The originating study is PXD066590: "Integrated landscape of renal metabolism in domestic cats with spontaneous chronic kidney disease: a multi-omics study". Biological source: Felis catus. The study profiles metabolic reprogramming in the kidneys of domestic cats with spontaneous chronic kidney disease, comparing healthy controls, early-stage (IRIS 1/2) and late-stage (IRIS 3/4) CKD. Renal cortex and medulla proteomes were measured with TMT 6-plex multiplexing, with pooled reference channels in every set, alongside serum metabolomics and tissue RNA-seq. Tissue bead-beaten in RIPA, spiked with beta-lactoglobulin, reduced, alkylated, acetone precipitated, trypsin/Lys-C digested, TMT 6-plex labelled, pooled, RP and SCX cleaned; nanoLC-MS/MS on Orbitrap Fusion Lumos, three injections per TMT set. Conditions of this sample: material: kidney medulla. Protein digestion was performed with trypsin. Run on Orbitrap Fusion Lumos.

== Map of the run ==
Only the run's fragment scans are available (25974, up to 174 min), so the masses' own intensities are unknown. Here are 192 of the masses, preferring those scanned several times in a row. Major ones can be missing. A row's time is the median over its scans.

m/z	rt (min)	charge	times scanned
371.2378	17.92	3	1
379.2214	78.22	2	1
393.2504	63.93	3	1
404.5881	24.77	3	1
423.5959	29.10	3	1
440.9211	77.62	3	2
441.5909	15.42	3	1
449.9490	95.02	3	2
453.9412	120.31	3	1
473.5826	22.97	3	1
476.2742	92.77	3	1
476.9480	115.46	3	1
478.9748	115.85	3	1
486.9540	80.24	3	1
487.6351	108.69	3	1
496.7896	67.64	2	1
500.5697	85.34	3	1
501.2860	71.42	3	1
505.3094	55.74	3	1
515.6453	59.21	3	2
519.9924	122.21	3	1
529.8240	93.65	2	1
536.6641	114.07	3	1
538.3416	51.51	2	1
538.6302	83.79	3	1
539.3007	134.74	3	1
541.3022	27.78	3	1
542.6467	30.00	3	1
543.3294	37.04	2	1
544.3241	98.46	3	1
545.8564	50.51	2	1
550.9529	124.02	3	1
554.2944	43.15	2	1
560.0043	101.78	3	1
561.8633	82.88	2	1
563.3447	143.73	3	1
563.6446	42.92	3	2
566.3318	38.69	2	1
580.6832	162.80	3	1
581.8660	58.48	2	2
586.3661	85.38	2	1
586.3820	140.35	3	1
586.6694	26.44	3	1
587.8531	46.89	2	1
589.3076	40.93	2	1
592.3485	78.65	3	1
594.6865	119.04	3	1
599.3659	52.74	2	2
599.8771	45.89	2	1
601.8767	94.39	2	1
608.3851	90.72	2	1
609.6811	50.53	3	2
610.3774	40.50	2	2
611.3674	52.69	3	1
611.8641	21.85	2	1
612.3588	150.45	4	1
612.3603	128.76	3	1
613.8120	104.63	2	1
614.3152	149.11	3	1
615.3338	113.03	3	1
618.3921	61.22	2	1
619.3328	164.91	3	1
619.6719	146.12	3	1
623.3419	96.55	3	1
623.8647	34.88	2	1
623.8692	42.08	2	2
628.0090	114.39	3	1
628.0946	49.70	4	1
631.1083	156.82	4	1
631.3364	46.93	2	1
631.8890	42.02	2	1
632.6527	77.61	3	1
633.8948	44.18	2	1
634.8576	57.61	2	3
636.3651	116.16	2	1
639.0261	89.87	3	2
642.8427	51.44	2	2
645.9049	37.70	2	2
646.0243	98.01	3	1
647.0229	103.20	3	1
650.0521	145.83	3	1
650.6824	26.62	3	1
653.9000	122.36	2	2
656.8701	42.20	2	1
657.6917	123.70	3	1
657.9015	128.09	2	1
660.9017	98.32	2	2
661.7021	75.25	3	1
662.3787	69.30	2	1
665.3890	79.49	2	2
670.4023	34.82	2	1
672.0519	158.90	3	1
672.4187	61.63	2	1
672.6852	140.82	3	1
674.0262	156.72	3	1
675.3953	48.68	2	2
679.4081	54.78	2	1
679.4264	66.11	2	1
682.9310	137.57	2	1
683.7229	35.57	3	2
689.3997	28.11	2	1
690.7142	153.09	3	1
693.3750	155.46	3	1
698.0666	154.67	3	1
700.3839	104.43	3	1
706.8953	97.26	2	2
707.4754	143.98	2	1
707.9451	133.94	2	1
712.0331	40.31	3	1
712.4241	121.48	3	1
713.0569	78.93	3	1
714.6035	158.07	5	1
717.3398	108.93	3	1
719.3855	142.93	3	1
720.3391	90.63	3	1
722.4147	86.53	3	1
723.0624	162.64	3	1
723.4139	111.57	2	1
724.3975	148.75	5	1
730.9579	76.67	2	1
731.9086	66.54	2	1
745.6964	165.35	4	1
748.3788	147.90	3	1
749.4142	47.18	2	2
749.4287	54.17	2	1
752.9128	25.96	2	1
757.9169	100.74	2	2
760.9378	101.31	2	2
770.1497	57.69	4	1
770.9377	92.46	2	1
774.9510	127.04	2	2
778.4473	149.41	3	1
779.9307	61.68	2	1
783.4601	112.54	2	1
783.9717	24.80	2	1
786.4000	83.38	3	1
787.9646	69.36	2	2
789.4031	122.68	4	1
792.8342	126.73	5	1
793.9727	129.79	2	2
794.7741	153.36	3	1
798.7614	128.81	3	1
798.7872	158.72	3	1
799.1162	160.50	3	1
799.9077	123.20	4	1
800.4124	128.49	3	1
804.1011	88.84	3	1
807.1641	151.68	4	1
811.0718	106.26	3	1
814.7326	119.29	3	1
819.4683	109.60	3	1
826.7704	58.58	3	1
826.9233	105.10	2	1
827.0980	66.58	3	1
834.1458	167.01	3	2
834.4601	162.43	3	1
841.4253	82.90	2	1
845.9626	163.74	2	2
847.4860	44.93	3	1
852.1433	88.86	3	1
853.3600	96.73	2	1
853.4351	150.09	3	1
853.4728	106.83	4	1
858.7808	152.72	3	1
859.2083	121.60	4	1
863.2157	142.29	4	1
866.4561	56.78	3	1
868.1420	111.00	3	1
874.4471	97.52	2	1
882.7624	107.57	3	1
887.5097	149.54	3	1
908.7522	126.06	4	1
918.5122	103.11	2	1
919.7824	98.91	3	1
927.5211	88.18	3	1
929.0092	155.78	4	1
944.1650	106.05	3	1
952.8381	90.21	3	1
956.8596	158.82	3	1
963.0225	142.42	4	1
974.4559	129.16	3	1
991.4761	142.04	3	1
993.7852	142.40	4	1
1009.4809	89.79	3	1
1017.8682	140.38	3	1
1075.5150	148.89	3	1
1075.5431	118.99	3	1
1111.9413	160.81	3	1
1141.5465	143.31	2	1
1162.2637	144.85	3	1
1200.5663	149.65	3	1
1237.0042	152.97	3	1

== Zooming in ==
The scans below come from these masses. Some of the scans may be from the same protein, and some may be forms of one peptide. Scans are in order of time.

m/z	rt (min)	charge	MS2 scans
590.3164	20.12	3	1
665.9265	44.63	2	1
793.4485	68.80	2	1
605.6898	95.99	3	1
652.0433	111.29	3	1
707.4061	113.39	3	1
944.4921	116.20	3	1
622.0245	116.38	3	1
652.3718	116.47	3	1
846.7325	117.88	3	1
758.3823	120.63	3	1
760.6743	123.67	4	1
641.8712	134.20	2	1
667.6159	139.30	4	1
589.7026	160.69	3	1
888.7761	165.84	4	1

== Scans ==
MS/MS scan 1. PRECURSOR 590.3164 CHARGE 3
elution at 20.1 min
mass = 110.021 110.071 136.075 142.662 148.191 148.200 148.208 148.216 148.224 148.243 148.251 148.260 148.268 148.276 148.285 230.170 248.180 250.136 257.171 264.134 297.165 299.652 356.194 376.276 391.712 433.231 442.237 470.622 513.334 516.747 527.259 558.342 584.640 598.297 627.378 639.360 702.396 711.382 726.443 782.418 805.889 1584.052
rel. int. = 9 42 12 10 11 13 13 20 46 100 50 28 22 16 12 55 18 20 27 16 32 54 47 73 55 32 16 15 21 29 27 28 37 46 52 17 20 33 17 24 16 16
Peak identities:
ion	m/z
Imm-H	110.071
cleaved tag	230.170
y2^2	257.171
b2^2	264.134
b3^2	299.652
b4^2	356.194
y1	376.276
b5^2	391.712
b6-18^2	433.231
b6^2	442.237
y2	513.334
b2	527.259
precursor-17^3	584.640
b3	598.297
y3	627.378
b4	711.382
y4	726.443
b5	782.418
Peptide candidates: {"(+229.16)-C(+57.02)HALATC(+57.02)VNHK(+229.16)": "99%"}

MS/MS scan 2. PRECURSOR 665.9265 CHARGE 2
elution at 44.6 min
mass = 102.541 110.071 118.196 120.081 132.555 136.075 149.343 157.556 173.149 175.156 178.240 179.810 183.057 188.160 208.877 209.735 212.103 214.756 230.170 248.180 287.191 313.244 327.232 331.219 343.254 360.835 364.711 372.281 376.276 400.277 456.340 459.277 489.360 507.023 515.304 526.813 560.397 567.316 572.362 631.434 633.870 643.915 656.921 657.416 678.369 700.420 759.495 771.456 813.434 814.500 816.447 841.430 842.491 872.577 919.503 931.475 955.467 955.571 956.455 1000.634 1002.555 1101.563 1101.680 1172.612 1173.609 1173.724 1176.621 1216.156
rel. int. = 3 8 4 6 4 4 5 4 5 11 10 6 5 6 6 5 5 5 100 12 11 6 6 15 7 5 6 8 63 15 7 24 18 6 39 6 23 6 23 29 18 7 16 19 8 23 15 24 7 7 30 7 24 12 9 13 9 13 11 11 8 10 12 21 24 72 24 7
Peak identities:
ion	m/z
cleaved tag	230.170
b1	331.219
y1	376.276
b2	459.277
y2	489.360
y3	560.397
b3	572.362
y4	631.434
precursor-18^2	656.921
precursor-17^2	657.416
b4	700.420
y5	759.495
b5	771.456
a6	814.500
b6	842.491
y6	872.577
b7	955.571
y7	1000.634
Peptide candidates: {"(+229.16)-TQLQAAIK(+229.16)": "99%"}

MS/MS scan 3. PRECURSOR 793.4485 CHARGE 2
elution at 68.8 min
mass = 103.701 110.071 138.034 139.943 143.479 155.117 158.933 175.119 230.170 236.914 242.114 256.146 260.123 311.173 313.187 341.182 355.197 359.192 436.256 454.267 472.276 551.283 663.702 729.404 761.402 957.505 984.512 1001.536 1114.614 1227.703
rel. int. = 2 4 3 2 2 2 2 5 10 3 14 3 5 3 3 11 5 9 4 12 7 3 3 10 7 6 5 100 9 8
Peak identities:
ion	m/z
y1	175.119
b3-18	242.114
b3	260.123
b4-18	341.182
b4	359.192
b5-18	454.267
b5	472.276
y9-17	984.512
y9	1001.536
y10	1114.614
y11	1227.703
Peptide candidates: {"TGTVLIPGTTQLTQR": "90%"}

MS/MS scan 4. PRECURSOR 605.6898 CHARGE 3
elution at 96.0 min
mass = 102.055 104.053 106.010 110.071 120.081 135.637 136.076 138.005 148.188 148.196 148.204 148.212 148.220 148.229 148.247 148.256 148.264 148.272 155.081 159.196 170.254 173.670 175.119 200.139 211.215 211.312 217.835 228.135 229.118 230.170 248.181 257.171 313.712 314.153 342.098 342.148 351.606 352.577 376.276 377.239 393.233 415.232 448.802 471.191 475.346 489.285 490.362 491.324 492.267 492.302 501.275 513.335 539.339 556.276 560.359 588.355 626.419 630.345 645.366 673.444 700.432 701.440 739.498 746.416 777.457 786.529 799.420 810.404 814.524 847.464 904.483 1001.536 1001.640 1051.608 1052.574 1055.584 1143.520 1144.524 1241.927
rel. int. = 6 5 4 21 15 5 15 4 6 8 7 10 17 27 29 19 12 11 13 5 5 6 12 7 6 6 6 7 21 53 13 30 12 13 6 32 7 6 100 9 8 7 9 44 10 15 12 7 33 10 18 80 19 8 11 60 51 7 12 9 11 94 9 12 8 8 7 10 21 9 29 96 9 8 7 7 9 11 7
Compared with scan 3, this peptide measures about 229.17 Da heavier. Recurring here: scan 3's y1 and y9. Moved by the same mass: that scan's b3 to 489.285, b4 to 588.355, b5 to 701.440.
Peak identities:
ion	m/z
y1	175.119
cleaved tag	230.170
y7-18^2	415.232
b3	489.285
y9-18^2	492.267
y9^2	501.275
a4	560.359
b4	588.355
y5	645.366
a5	673.444
b5	701.440
y6	746.416
a6	786.529
b6	814.524
y7	847.464
y8	904.483
y9	1001.536
Peptide candidates: {"(+229.16)-TGTVLIPGTTQLTQR": "99%"}

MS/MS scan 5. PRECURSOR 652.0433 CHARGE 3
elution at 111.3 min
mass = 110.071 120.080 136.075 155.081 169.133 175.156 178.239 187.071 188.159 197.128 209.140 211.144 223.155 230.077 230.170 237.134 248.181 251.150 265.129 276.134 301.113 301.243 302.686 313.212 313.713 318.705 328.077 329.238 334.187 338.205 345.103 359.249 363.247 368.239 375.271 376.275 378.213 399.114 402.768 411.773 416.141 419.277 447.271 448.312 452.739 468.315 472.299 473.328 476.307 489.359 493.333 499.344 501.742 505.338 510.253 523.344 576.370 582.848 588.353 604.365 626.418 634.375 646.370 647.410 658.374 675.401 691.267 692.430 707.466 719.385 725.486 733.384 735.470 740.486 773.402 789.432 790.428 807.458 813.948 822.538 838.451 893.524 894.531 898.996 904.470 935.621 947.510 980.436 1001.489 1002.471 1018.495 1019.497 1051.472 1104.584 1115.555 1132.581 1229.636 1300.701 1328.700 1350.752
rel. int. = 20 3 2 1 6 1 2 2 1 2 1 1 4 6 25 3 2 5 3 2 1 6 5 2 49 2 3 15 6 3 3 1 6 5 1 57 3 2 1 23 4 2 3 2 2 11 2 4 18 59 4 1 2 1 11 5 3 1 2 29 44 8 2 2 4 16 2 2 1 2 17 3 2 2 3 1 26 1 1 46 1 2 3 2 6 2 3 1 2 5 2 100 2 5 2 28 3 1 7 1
Peak identities:
ion	m/z
Imm-H	110.071
Imm-F	120.080
PV-28 internal	169.133
AD internal	187.071
PV internal	197.128
VH-28 internal	209.140
LP internal	211.144
HL-28 internal	223.155
DN internal	230.077
cleaved tag	230.170
VH internal	237.134
HL internal	251.150
FQ internal	276.134
ADN internal	301.113
a1	301.243
y3^2	313.713
b1	329.238
PVH internal	334.187
DND internal	345.103
y1-17	359.249
y4^2	363.247
y1	376.275
y5^2	411.773
ADND internal	416.141
LPVH internal	447.271
a2	448.312
y6^2	468.315
b2	476.307
y2	489.359
a3	576.370
y8^2	582.848
b3	604.365
y3	626.418
precursor-17^3	646.370
a4	647.410
b4-17	658.374
b4	675.401
y4	725.486
b11^2	733.384
b5-17	773.402
b5	790.428
y5	822.538
b6	904.470
y6	935.621
b7-18	1001.489
b7-17	1002.471
b7	1019.497
a8	1104.584
b8-17	1115.555
b8	1132.581
b9	1229.636
a10	1300.701
b10	1328.700
y10	1350.752
Peptide candidates: {"(+229.16)-VFQADNDLPVHLK(+229.16)": "99%"}

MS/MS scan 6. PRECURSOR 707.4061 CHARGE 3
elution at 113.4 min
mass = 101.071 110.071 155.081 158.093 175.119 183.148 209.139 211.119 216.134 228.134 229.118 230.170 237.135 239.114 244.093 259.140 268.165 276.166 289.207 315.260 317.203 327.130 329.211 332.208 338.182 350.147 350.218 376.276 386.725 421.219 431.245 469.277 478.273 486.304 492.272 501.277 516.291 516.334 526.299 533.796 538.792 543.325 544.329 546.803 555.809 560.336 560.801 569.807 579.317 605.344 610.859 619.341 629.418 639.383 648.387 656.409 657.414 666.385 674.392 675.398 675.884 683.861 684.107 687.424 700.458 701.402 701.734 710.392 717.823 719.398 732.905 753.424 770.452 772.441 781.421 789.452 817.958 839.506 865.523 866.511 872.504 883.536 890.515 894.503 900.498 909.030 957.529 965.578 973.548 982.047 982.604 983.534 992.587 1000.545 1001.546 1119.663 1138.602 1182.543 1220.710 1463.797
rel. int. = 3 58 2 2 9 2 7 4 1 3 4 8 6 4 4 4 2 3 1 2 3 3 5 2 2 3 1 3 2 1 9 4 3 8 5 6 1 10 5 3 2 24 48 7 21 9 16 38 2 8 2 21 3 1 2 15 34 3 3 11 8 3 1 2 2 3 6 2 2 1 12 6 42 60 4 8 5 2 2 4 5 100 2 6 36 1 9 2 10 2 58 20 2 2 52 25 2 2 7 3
Peak identities:
ion	m/z
Imm-Q	101.071
Imm-H	110.071
GP internal	155.081
y1-17	158.093
y1	175.119
HV-28 internal	209.139
TH-28 internal	211.119
LN internal	228.134
ID internal	229.118
cleaved tag	230.170
HV internal	237.135
TH internal	239.114
DQ internal	244.093
y2-17	259.140
LGP internal	268.165
y2	276.166
a1	289.207
b1	317.203
THV internal	338.182
HVL internal	350.218
b3	431.245
y4-17	469.277
y4	486.304
a4	516.334
y5-17	526.299
y5	543.325
b4	544.329
y10^2	560.336
b9-18^2	560.801
b9^2	569.807
y11^2	610.859
b10^2	619.341
a5	629.418
y6-17	639.383
y6	656.409
b5	657.414
b11^2	675.884
precursor-18^3	701.402
precursor-17^3	701.734
b12^2	732.905
y7-17	753.424
y7	770.452
b6	772.441
b13^2	789.452
b14^2	817.958
y8-18	865.523
y8-17	866.511
a7	872.504
y8	883.536
b7	900.498
y9-17	965.578
b17^2	973.548
y9	982.604
b8-18	983.534
b8	1001.546
y10	1119.663
b9	1138.602
y11	1220.710
y13	1463.797
Peptide candidates: {"(+229.16)-SGGIIDQTHVLNLGPITR": "99%"}

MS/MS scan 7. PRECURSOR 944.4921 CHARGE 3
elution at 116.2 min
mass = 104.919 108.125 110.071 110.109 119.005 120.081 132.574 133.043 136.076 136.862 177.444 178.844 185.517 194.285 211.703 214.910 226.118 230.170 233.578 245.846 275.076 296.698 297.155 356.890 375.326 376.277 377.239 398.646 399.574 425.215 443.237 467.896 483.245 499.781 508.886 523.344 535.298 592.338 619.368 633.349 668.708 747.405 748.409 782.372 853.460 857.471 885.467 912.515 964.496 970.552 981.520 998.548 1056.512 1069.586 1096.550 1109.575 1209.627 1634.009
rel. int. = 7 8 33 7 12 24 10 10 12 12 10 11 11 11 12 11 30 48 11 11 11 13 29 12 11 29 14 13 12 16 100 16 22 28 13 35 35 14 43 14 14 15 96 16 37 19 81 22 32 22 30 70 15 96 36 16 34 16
Peak identities: nothing assigned
Peptide candidates: no reliable match

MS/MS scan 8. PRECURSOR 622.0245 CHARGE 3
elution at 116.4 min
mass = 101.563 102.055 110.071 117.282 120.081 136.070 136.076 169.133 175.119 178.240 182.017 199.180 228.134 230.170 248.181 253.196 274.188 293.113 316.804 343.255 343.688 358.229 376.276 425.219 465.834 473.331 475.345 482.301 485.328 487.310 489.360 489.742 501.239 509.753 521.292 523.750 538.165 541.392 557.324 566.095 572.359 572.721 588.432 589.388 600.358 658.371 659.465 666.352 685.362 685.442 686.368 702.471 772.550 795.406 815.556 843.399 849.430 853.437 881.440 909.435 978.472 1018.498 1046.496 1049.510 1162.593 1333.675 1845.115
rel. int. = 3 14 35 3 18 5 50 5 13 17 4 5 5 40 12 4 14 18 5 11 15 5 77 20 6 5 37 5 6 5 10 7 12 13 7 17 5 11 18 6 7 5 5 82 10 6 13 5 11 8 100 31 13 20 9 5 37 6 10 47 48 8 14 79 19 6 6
Peak identities:
ion	m/z
Imm-E	102.055
Imm-Y	136.076
LN internal	228.134
cleaved tag	230.170
EY internal	293.113
b1	358.229
y1	376.276
y2	475.345
b3	557.324
y3-17	572.359
y3	589.388
a4	658.371
y4-17	685.442
b4	686.368
y4	702.471
y5	815.556
b5	849.430
b6	978.472
b7	1049.510
b8	1162.593
Peptide candidates: {"(+229.16)-QAQEYEALLNVK(+229.16)": "99%"}

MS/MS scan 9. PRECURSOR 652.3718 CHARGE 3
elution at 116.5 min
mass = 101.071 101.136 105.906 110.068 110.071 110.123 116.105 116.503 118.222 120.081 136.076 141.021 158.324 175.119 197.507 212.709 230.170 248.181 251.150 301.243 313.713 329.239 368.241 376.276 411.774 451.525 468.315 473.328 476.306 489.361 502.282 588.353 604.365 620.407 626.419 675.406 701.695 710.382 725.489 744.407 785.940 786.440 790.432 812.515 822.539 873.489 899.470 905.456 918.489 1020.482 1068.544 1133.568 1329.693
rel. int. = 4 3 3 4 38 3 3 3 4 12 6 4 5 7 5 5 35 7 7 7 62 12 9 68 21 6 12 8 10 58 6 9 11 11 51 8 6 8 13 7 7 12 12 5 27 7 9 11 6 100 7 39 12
Compared with scan 5, the neutral mass is about 0.99 Da heavier. Recurring here: scan 5's y1, y2, y3, y3^2, y4, y5, y5^2 and y6^2. Shifted by that mass: scan 5's b6 to 905.456, b7 to 1020.482, b8 to 1133.568, b10 to 1329.693.
Peak identities:
ion	m/z
Imm-Q	101.071
Imm-H	110.071
Imm-F	120.081
cleaved tag	230.170
HL internal	251.150
a1	301.243
y3^2	313.713
b1	329.239
y1	376.276
y5^2	411.774
y6^2	468.315
b2	476.306
y2	489.361
b3	604.365
y3	626.419
b4	675.406
y4	725.489
b5	790.432
y5	822.539
b6	905.456
b7	1020.482
b8	1133.568
b10	1329.693
Peptide candidates: {"(+229.16)-VFQADN(+0.98)DLPVHLK(+229.16)": "99%"}

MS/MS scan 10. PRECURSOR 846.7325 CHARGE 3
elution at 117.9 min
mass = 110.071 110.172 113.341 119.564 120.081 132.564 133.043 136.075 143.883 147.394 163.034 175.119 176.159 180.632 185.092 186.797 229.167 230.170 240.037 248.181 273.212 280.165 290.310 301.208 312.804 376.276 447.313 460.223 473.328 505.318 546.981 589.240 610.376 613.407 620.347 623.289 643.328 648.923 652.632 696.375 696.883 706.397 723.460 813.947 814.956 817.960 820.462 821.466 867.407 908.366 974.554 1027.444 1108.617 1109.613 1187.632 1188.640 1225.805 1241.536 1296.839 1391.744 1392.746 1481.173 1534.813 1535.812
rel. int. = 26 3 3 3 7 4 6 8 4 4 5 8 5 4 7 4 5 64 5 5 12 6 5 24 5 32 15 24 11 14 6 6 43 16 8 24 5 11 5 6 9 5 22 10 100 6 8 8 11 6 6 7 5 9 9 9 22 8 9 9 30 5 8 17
Peak identities:
ion	m/z
Imm-H	110.071
Imm-F	120.081
Imm-C(cam)	133.043
Imm-Y	136.075
cleaved tag	230.170
y1	376.276
y2	447.313
b2	460.223
y3	610.376
b3	623.289
y4	723.460
b5	867.407
b12^2	908.366
y6	974.554
b6	1027.444
b8	1241.536
Peptide candidates: {"(+229.16)-DDYPFC(+57.02)VDC(+57.02)YNHLYAK(+229.16)": "99%"}

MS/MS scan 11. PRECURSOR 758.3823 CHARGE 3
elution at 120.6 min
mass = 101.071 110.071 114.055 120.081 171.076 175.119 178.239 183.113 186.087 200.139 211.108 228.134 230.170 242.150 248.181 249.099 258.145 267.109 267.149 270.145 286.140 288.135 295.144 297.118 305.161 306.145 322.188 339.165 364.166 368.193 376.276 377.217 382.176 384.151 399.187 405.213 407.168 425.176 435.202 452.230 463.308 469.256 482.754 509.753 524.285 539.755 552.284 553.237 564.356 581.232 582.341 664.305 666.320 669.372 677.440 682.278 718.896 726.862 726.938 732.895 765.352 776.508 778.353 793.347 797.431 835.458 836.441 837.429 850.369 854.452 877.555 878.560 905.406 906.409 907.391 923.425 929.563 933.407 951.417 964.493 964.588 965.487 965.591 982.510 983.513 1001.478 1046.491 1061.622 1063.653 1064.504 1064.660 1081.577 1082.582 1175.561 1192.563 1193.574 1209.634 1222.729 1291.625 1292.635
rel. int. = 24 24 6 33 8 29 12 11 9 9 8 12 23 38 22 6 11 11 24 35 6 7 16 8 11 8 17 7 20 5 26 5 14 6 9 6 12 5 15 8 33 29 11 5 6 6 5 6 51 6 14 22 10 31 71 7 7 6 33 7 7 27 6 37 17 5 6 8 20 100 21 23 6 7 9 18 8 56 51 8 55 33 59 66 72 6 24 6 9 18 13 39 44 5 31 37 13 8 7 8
Peak identities:
ion	m/z
Imm-Q	101.071
Imm-H	110.071
b1	114.055
Imm-F	120.081
b2	171.076
y1	175.119
QG internal	186.087
QV-28 internal	200.139
QV internal	228.134
a3	242.150
HE-18 internal	249.099
HE internal	267.109
FF-28 internal	267.149
b3	270.145
GVE internal	286.140
FF internal	295.144
y2-17	305.161
y2	322.188
b4	399.187
HEGT internal	425.176
y3-17	452.230
y3	469.256
y8-18^2	482.754
y4	582.341
b6	664.305
y5	669.372
a7	765.352
b7	793.347
y6	797.431
y7-18	836.441
y7-17	837.429
b8	850.369
y7	854.452
a9	923.425
b9-18	933.407
b9	951.417
y8-18	964.493
y8-17	965.487
y8	982.510
y8 iso1	983.513
b10-18	1046.491
b10	1064.504
y9	1081.577
y9 iso1	1082.582
b11	1192.563
b11 iso1	1193.574
y10	1209.634
b12	1291.625
b12 iso1	1292.635
Peptide candidates: {"(+42.01)-AGVEQHEGTIQVQGQSLFFR": "99%"}

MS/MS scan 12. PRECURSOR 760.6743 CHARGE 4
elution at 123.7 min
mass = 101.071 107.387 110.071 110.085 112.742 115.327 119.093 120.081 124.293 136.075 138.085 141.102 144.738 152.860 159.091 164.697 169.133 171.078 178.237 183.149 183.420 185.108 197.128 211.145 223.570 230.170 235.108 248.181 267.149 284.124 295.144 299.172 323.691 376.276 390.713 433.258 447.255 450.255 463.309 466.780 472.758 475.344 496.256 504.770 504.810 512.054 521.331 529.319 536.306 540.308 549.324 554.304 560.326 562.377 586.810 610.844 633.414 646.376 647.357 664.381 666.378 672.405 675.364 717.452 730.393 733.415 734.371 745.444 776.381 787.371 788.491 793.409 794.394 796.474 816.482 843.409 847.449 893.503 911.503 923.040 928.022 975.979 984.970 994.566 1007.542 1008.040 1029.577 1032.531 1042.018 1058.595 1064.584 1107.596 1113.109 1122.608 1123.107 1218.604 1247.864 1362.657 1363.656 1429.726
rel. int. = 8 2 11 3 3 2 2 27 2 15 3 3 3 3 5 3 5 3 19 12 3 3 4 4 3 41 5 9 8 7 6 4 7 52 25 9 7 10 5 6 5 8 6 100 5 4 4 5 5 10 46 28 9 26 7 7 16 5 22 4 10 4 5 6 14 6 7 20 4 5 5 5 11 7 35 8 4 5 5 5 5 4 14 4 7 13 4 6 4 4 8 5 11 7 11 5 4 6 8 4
Peak identities:
ion	m/z
Imm-Y	136.075
cleaved tag	230.170
INA internal	299.172
y1	376.276
y6-18^2	447.255
b2	450.255
y2	475.344
a3	521.331
b3	549.324
y3	562.377
y4	633.414
b4	646.376
a5	717.452
C(+57.02)TDK(+229.16) internal	734.371
b5	745.444
a6	788.491
y5	796.474
b6	816.482
y6	911.503
y14^2	1007.542
y14^2 iso1	1008.040
b15^2	1029.577
b17^2	1122.608
b17^2 iso1	1123.107
Peptide candidates: {"(+229.16)-GYVPVAPIC(+57.02)TDK(+229.16)INAADYASVK(+229.16)": "99%"}

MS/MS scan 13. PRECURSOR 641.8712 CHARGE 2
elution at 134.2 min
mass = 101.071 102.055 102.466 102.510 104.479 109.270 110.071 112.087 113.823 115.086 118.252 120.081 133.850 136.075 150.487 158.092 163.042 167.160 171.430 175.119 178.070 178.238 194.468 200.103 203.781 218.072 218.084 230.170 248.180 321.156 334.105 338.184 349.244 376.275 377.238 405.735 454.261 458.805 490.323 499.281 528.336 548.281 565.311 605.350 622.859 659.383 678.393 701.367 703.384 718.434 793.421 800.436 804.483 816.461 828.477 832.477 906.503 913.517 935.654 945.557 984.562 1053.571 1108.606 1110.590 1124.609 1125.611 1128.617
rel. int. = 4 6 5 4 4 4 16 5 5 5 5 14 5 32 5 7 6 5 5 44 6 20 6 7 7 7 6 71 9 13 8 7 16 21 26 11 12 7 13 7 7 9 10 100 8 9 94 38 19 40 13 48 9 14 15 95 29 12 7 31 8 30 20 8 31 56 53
Peak identities:
ion	m/z
Imm-R-17	112.087
Imm-F	120.081
Imm-Y	136.075
y1-17	158.092
y1	175.119
cleaved tag	230.170
y2-17	321.156
y2	338.184
a1	349.244
b1	377.238
b2	490.323
y4-17	548.281
y4	565.311
b3	605.350
y5	678.393
b4	718.434
y6	793.421
a5	804.483
b5	832.477
y7	906.503
b6	945.557
Peptide candidates: {"(+229.16)-FLDINLYR": "99%"}

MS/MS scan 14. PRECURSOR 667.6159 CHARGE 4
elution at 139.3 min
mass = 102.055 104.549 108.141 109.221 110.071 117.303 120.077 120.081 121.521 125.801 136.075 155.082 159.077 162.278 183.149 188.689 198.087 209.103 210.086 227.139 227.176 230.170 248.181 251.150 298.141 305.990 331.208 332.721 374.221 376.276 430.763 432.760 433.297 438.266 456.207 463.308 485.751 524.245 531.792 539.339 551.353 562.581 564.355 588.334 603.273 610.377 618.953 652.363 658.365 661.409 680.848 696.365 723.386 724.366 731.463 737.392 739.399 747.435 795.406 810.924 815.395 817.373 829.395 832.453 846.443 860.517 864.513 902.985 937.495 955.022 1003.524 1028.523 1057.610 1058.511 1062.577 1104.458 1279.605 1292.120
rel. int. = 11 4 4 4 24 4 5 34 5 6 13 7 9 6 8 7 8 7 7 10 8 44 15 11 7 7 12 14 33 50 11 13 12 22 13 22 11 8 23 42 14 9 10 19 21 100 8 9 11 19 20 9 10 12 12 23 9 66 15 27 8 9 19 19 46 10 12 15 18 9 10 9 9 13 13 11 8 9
Peak identities:
ion	m/z
Imm-F	120.081
cleaved tag	230.170
y4^2	331.208
y1	376.276
y2	463.308
y3	564.355
y9-18^2	588.334
y4	661.409
b10^2	680.848
b11^2	737.392
b12^2	810.924
b13^2	846.443
b14^2	902.985
b15-18^2	937.495
b16^2	1003.524
Peptide candidates: {"(+229.16)-DMAAFNDRPIIFALSNPTSK(+229.16) selected as M+1": "90%"}

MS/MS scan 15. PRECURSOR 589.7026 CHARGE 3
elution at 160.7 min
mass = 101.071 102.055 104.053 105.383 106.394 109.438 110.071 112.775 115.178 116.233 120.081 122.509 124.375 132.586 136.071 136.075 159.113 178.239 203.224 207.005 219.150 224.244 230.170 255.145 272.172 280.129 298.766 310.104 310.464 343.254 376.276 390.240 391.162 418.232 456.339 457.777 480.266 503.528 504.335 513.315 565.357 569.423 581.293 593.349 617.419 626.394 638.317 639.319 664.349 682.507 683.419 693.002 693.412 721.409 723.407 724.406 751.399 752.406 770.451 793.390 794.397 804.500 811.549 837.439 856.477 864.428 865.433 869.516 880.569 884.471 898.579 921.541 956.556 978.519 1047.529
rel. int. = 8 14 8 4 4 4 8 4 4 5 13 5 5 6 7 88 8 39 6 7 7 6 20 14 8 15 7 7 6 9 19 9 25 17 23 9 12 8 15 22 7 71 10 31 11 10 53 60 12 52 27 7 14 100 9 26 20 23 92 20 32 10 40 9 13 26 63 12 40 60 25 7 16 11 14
Peak identities:
ion	m/z
Imm-Q	101.071
Imm-E	102.055
cleaved tag	230.170
y2-17	255.145
y2	272.172
b1	343.254
b2	456.339
y4	513.315
b3	569.423
y5	626.394
b4	682.507
y6	683.419
y7	770.451
b5	811.549
y8	869.516
b6-18	880.569
b6	898.579
y9	956.556
Peptide candidates: {"(+229.16)-LLLLESVSGLLQPR": "99%"}

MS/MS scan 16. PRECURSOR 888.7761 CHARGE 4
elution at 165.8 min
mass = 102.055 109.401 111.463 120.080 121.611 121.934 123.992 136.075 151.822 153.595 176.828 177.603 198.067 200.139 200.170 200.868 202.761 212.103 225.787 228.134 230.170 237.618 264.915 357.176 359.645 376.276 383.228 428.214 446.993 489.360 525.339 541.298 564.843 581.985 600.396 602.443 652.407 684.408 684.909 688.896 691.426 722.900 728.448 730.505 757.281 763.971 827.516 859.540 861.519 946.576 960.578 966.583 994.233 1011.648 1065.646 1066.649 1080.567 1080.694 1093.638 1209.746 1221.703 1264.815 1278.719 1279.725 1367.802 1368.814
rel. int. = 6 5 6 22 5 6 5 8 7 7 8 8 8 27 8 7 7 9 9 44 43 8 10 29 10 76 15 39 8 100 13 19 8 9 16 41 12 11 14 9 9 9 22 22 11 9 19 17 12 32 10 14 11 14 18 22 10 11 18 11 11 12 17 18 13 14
Peak identities:
ion	m/z
Imm-E	102.055
Imm-F	120.080
a2	200.139
b2	228.134
cleaved tag	230.170
b3	357.176
y1	376.276
PTAL internal	383.228
b4	428.214
y2	489.360
b5	541.298
y3	602.443
b10^2	684.408
b10^2 iso1	684.909
QEIK(+229.16) internal	728.448
y4	730.505
y5	859.540
y6	946.576
b16^2	960.578
y7	1093.638
y9	1221.703
y10	1278.719
y10 iso1	1279.725
b10	1367.802
b10 iso1	1368.814
Peptide candidates: {"NLEAIVQEIK(+229.16)PTALIGVAAIGGAFSEQILK(+229.16)": "99%"}

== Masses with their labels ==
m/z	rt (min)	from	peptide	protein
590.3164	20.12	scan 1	(+229.16)-C(+57.02)HALATC(+57.02)VNHK(+229.16)	UMOD
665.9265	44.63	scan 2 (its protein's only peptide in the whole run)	(+229.16)-TQLQAAIK(+229.16)	SMCO3 (rests on one peptide)
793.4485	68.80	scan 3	TGTVLIPGTTQLTQR	ACSM3
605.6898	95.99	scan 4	(+229.16)-TGTVLIPGTTQLTQR	ACSM3
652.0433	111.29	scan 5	(+229.16)-VFQADNDLPVHLK(+229.16)	SAMD13
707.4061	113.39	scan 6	(+229.16)-SGGIIDQTHVLNLGPITR	UMOD
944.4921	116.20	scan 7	unknown	-
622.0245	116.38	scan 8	(+229.16)-QAQEYEALLNVK(+229.16)	KRT18
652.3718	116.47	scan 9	(+229.16)-VFQADN(+0.98)DLPVHLK(+229.16)	SAMD13
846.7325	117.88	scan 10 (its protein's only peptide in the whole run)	(+229.16)-DDYPFC(+57.02)VDC(+57.02)YNHLYAK(+229.16)	FHL5 (rests on one peptide)
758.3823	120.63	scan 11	(+42.01)-AGVEQHEGTIQVQGQSLFFR	ABHD14B
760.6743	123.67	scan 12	(+229.16)-GYVPVAPIC(+57.02)TDK(+229.16)INAADYASVK(+229.16)	ABHD14B
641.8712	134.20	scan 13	(+229.16)-FLDINLYR	CTPS2
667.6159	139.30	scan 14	(+229.16)-DMAAFNDRPIIFALSNPTSK(+229.16) selected as M+1	ME1
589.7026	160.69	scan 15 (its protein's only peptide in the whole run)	(+229.16)-LLLLESVSGLLQPR	PELP1 (rests on one peptide)
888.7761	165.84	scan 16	NLEAIVQEIK(+229.16)PTALIGVAAIGGAFSEQILK(+229.16)	ME1

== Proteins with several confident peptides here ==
- Scans 1 and 6: 2 peptides of Uromodulin (UMOD, A0ABI7Z939). These scans cover residues 122-132 and 590-607 of its 642 residues.
- Scans 11 and 12: 2 peptides of Putative protein-lysine deacylase ABHD14B (ABHD14B, A0ABI8A1N4). These scans cover residues 2-21 and 130-151 of its 196 residues.
- Scans 14 and 16: 2 peptides of Malic enzyme (ME1, A0ABI7X4M8). These scans cover residues 375-424 of its 584 residues.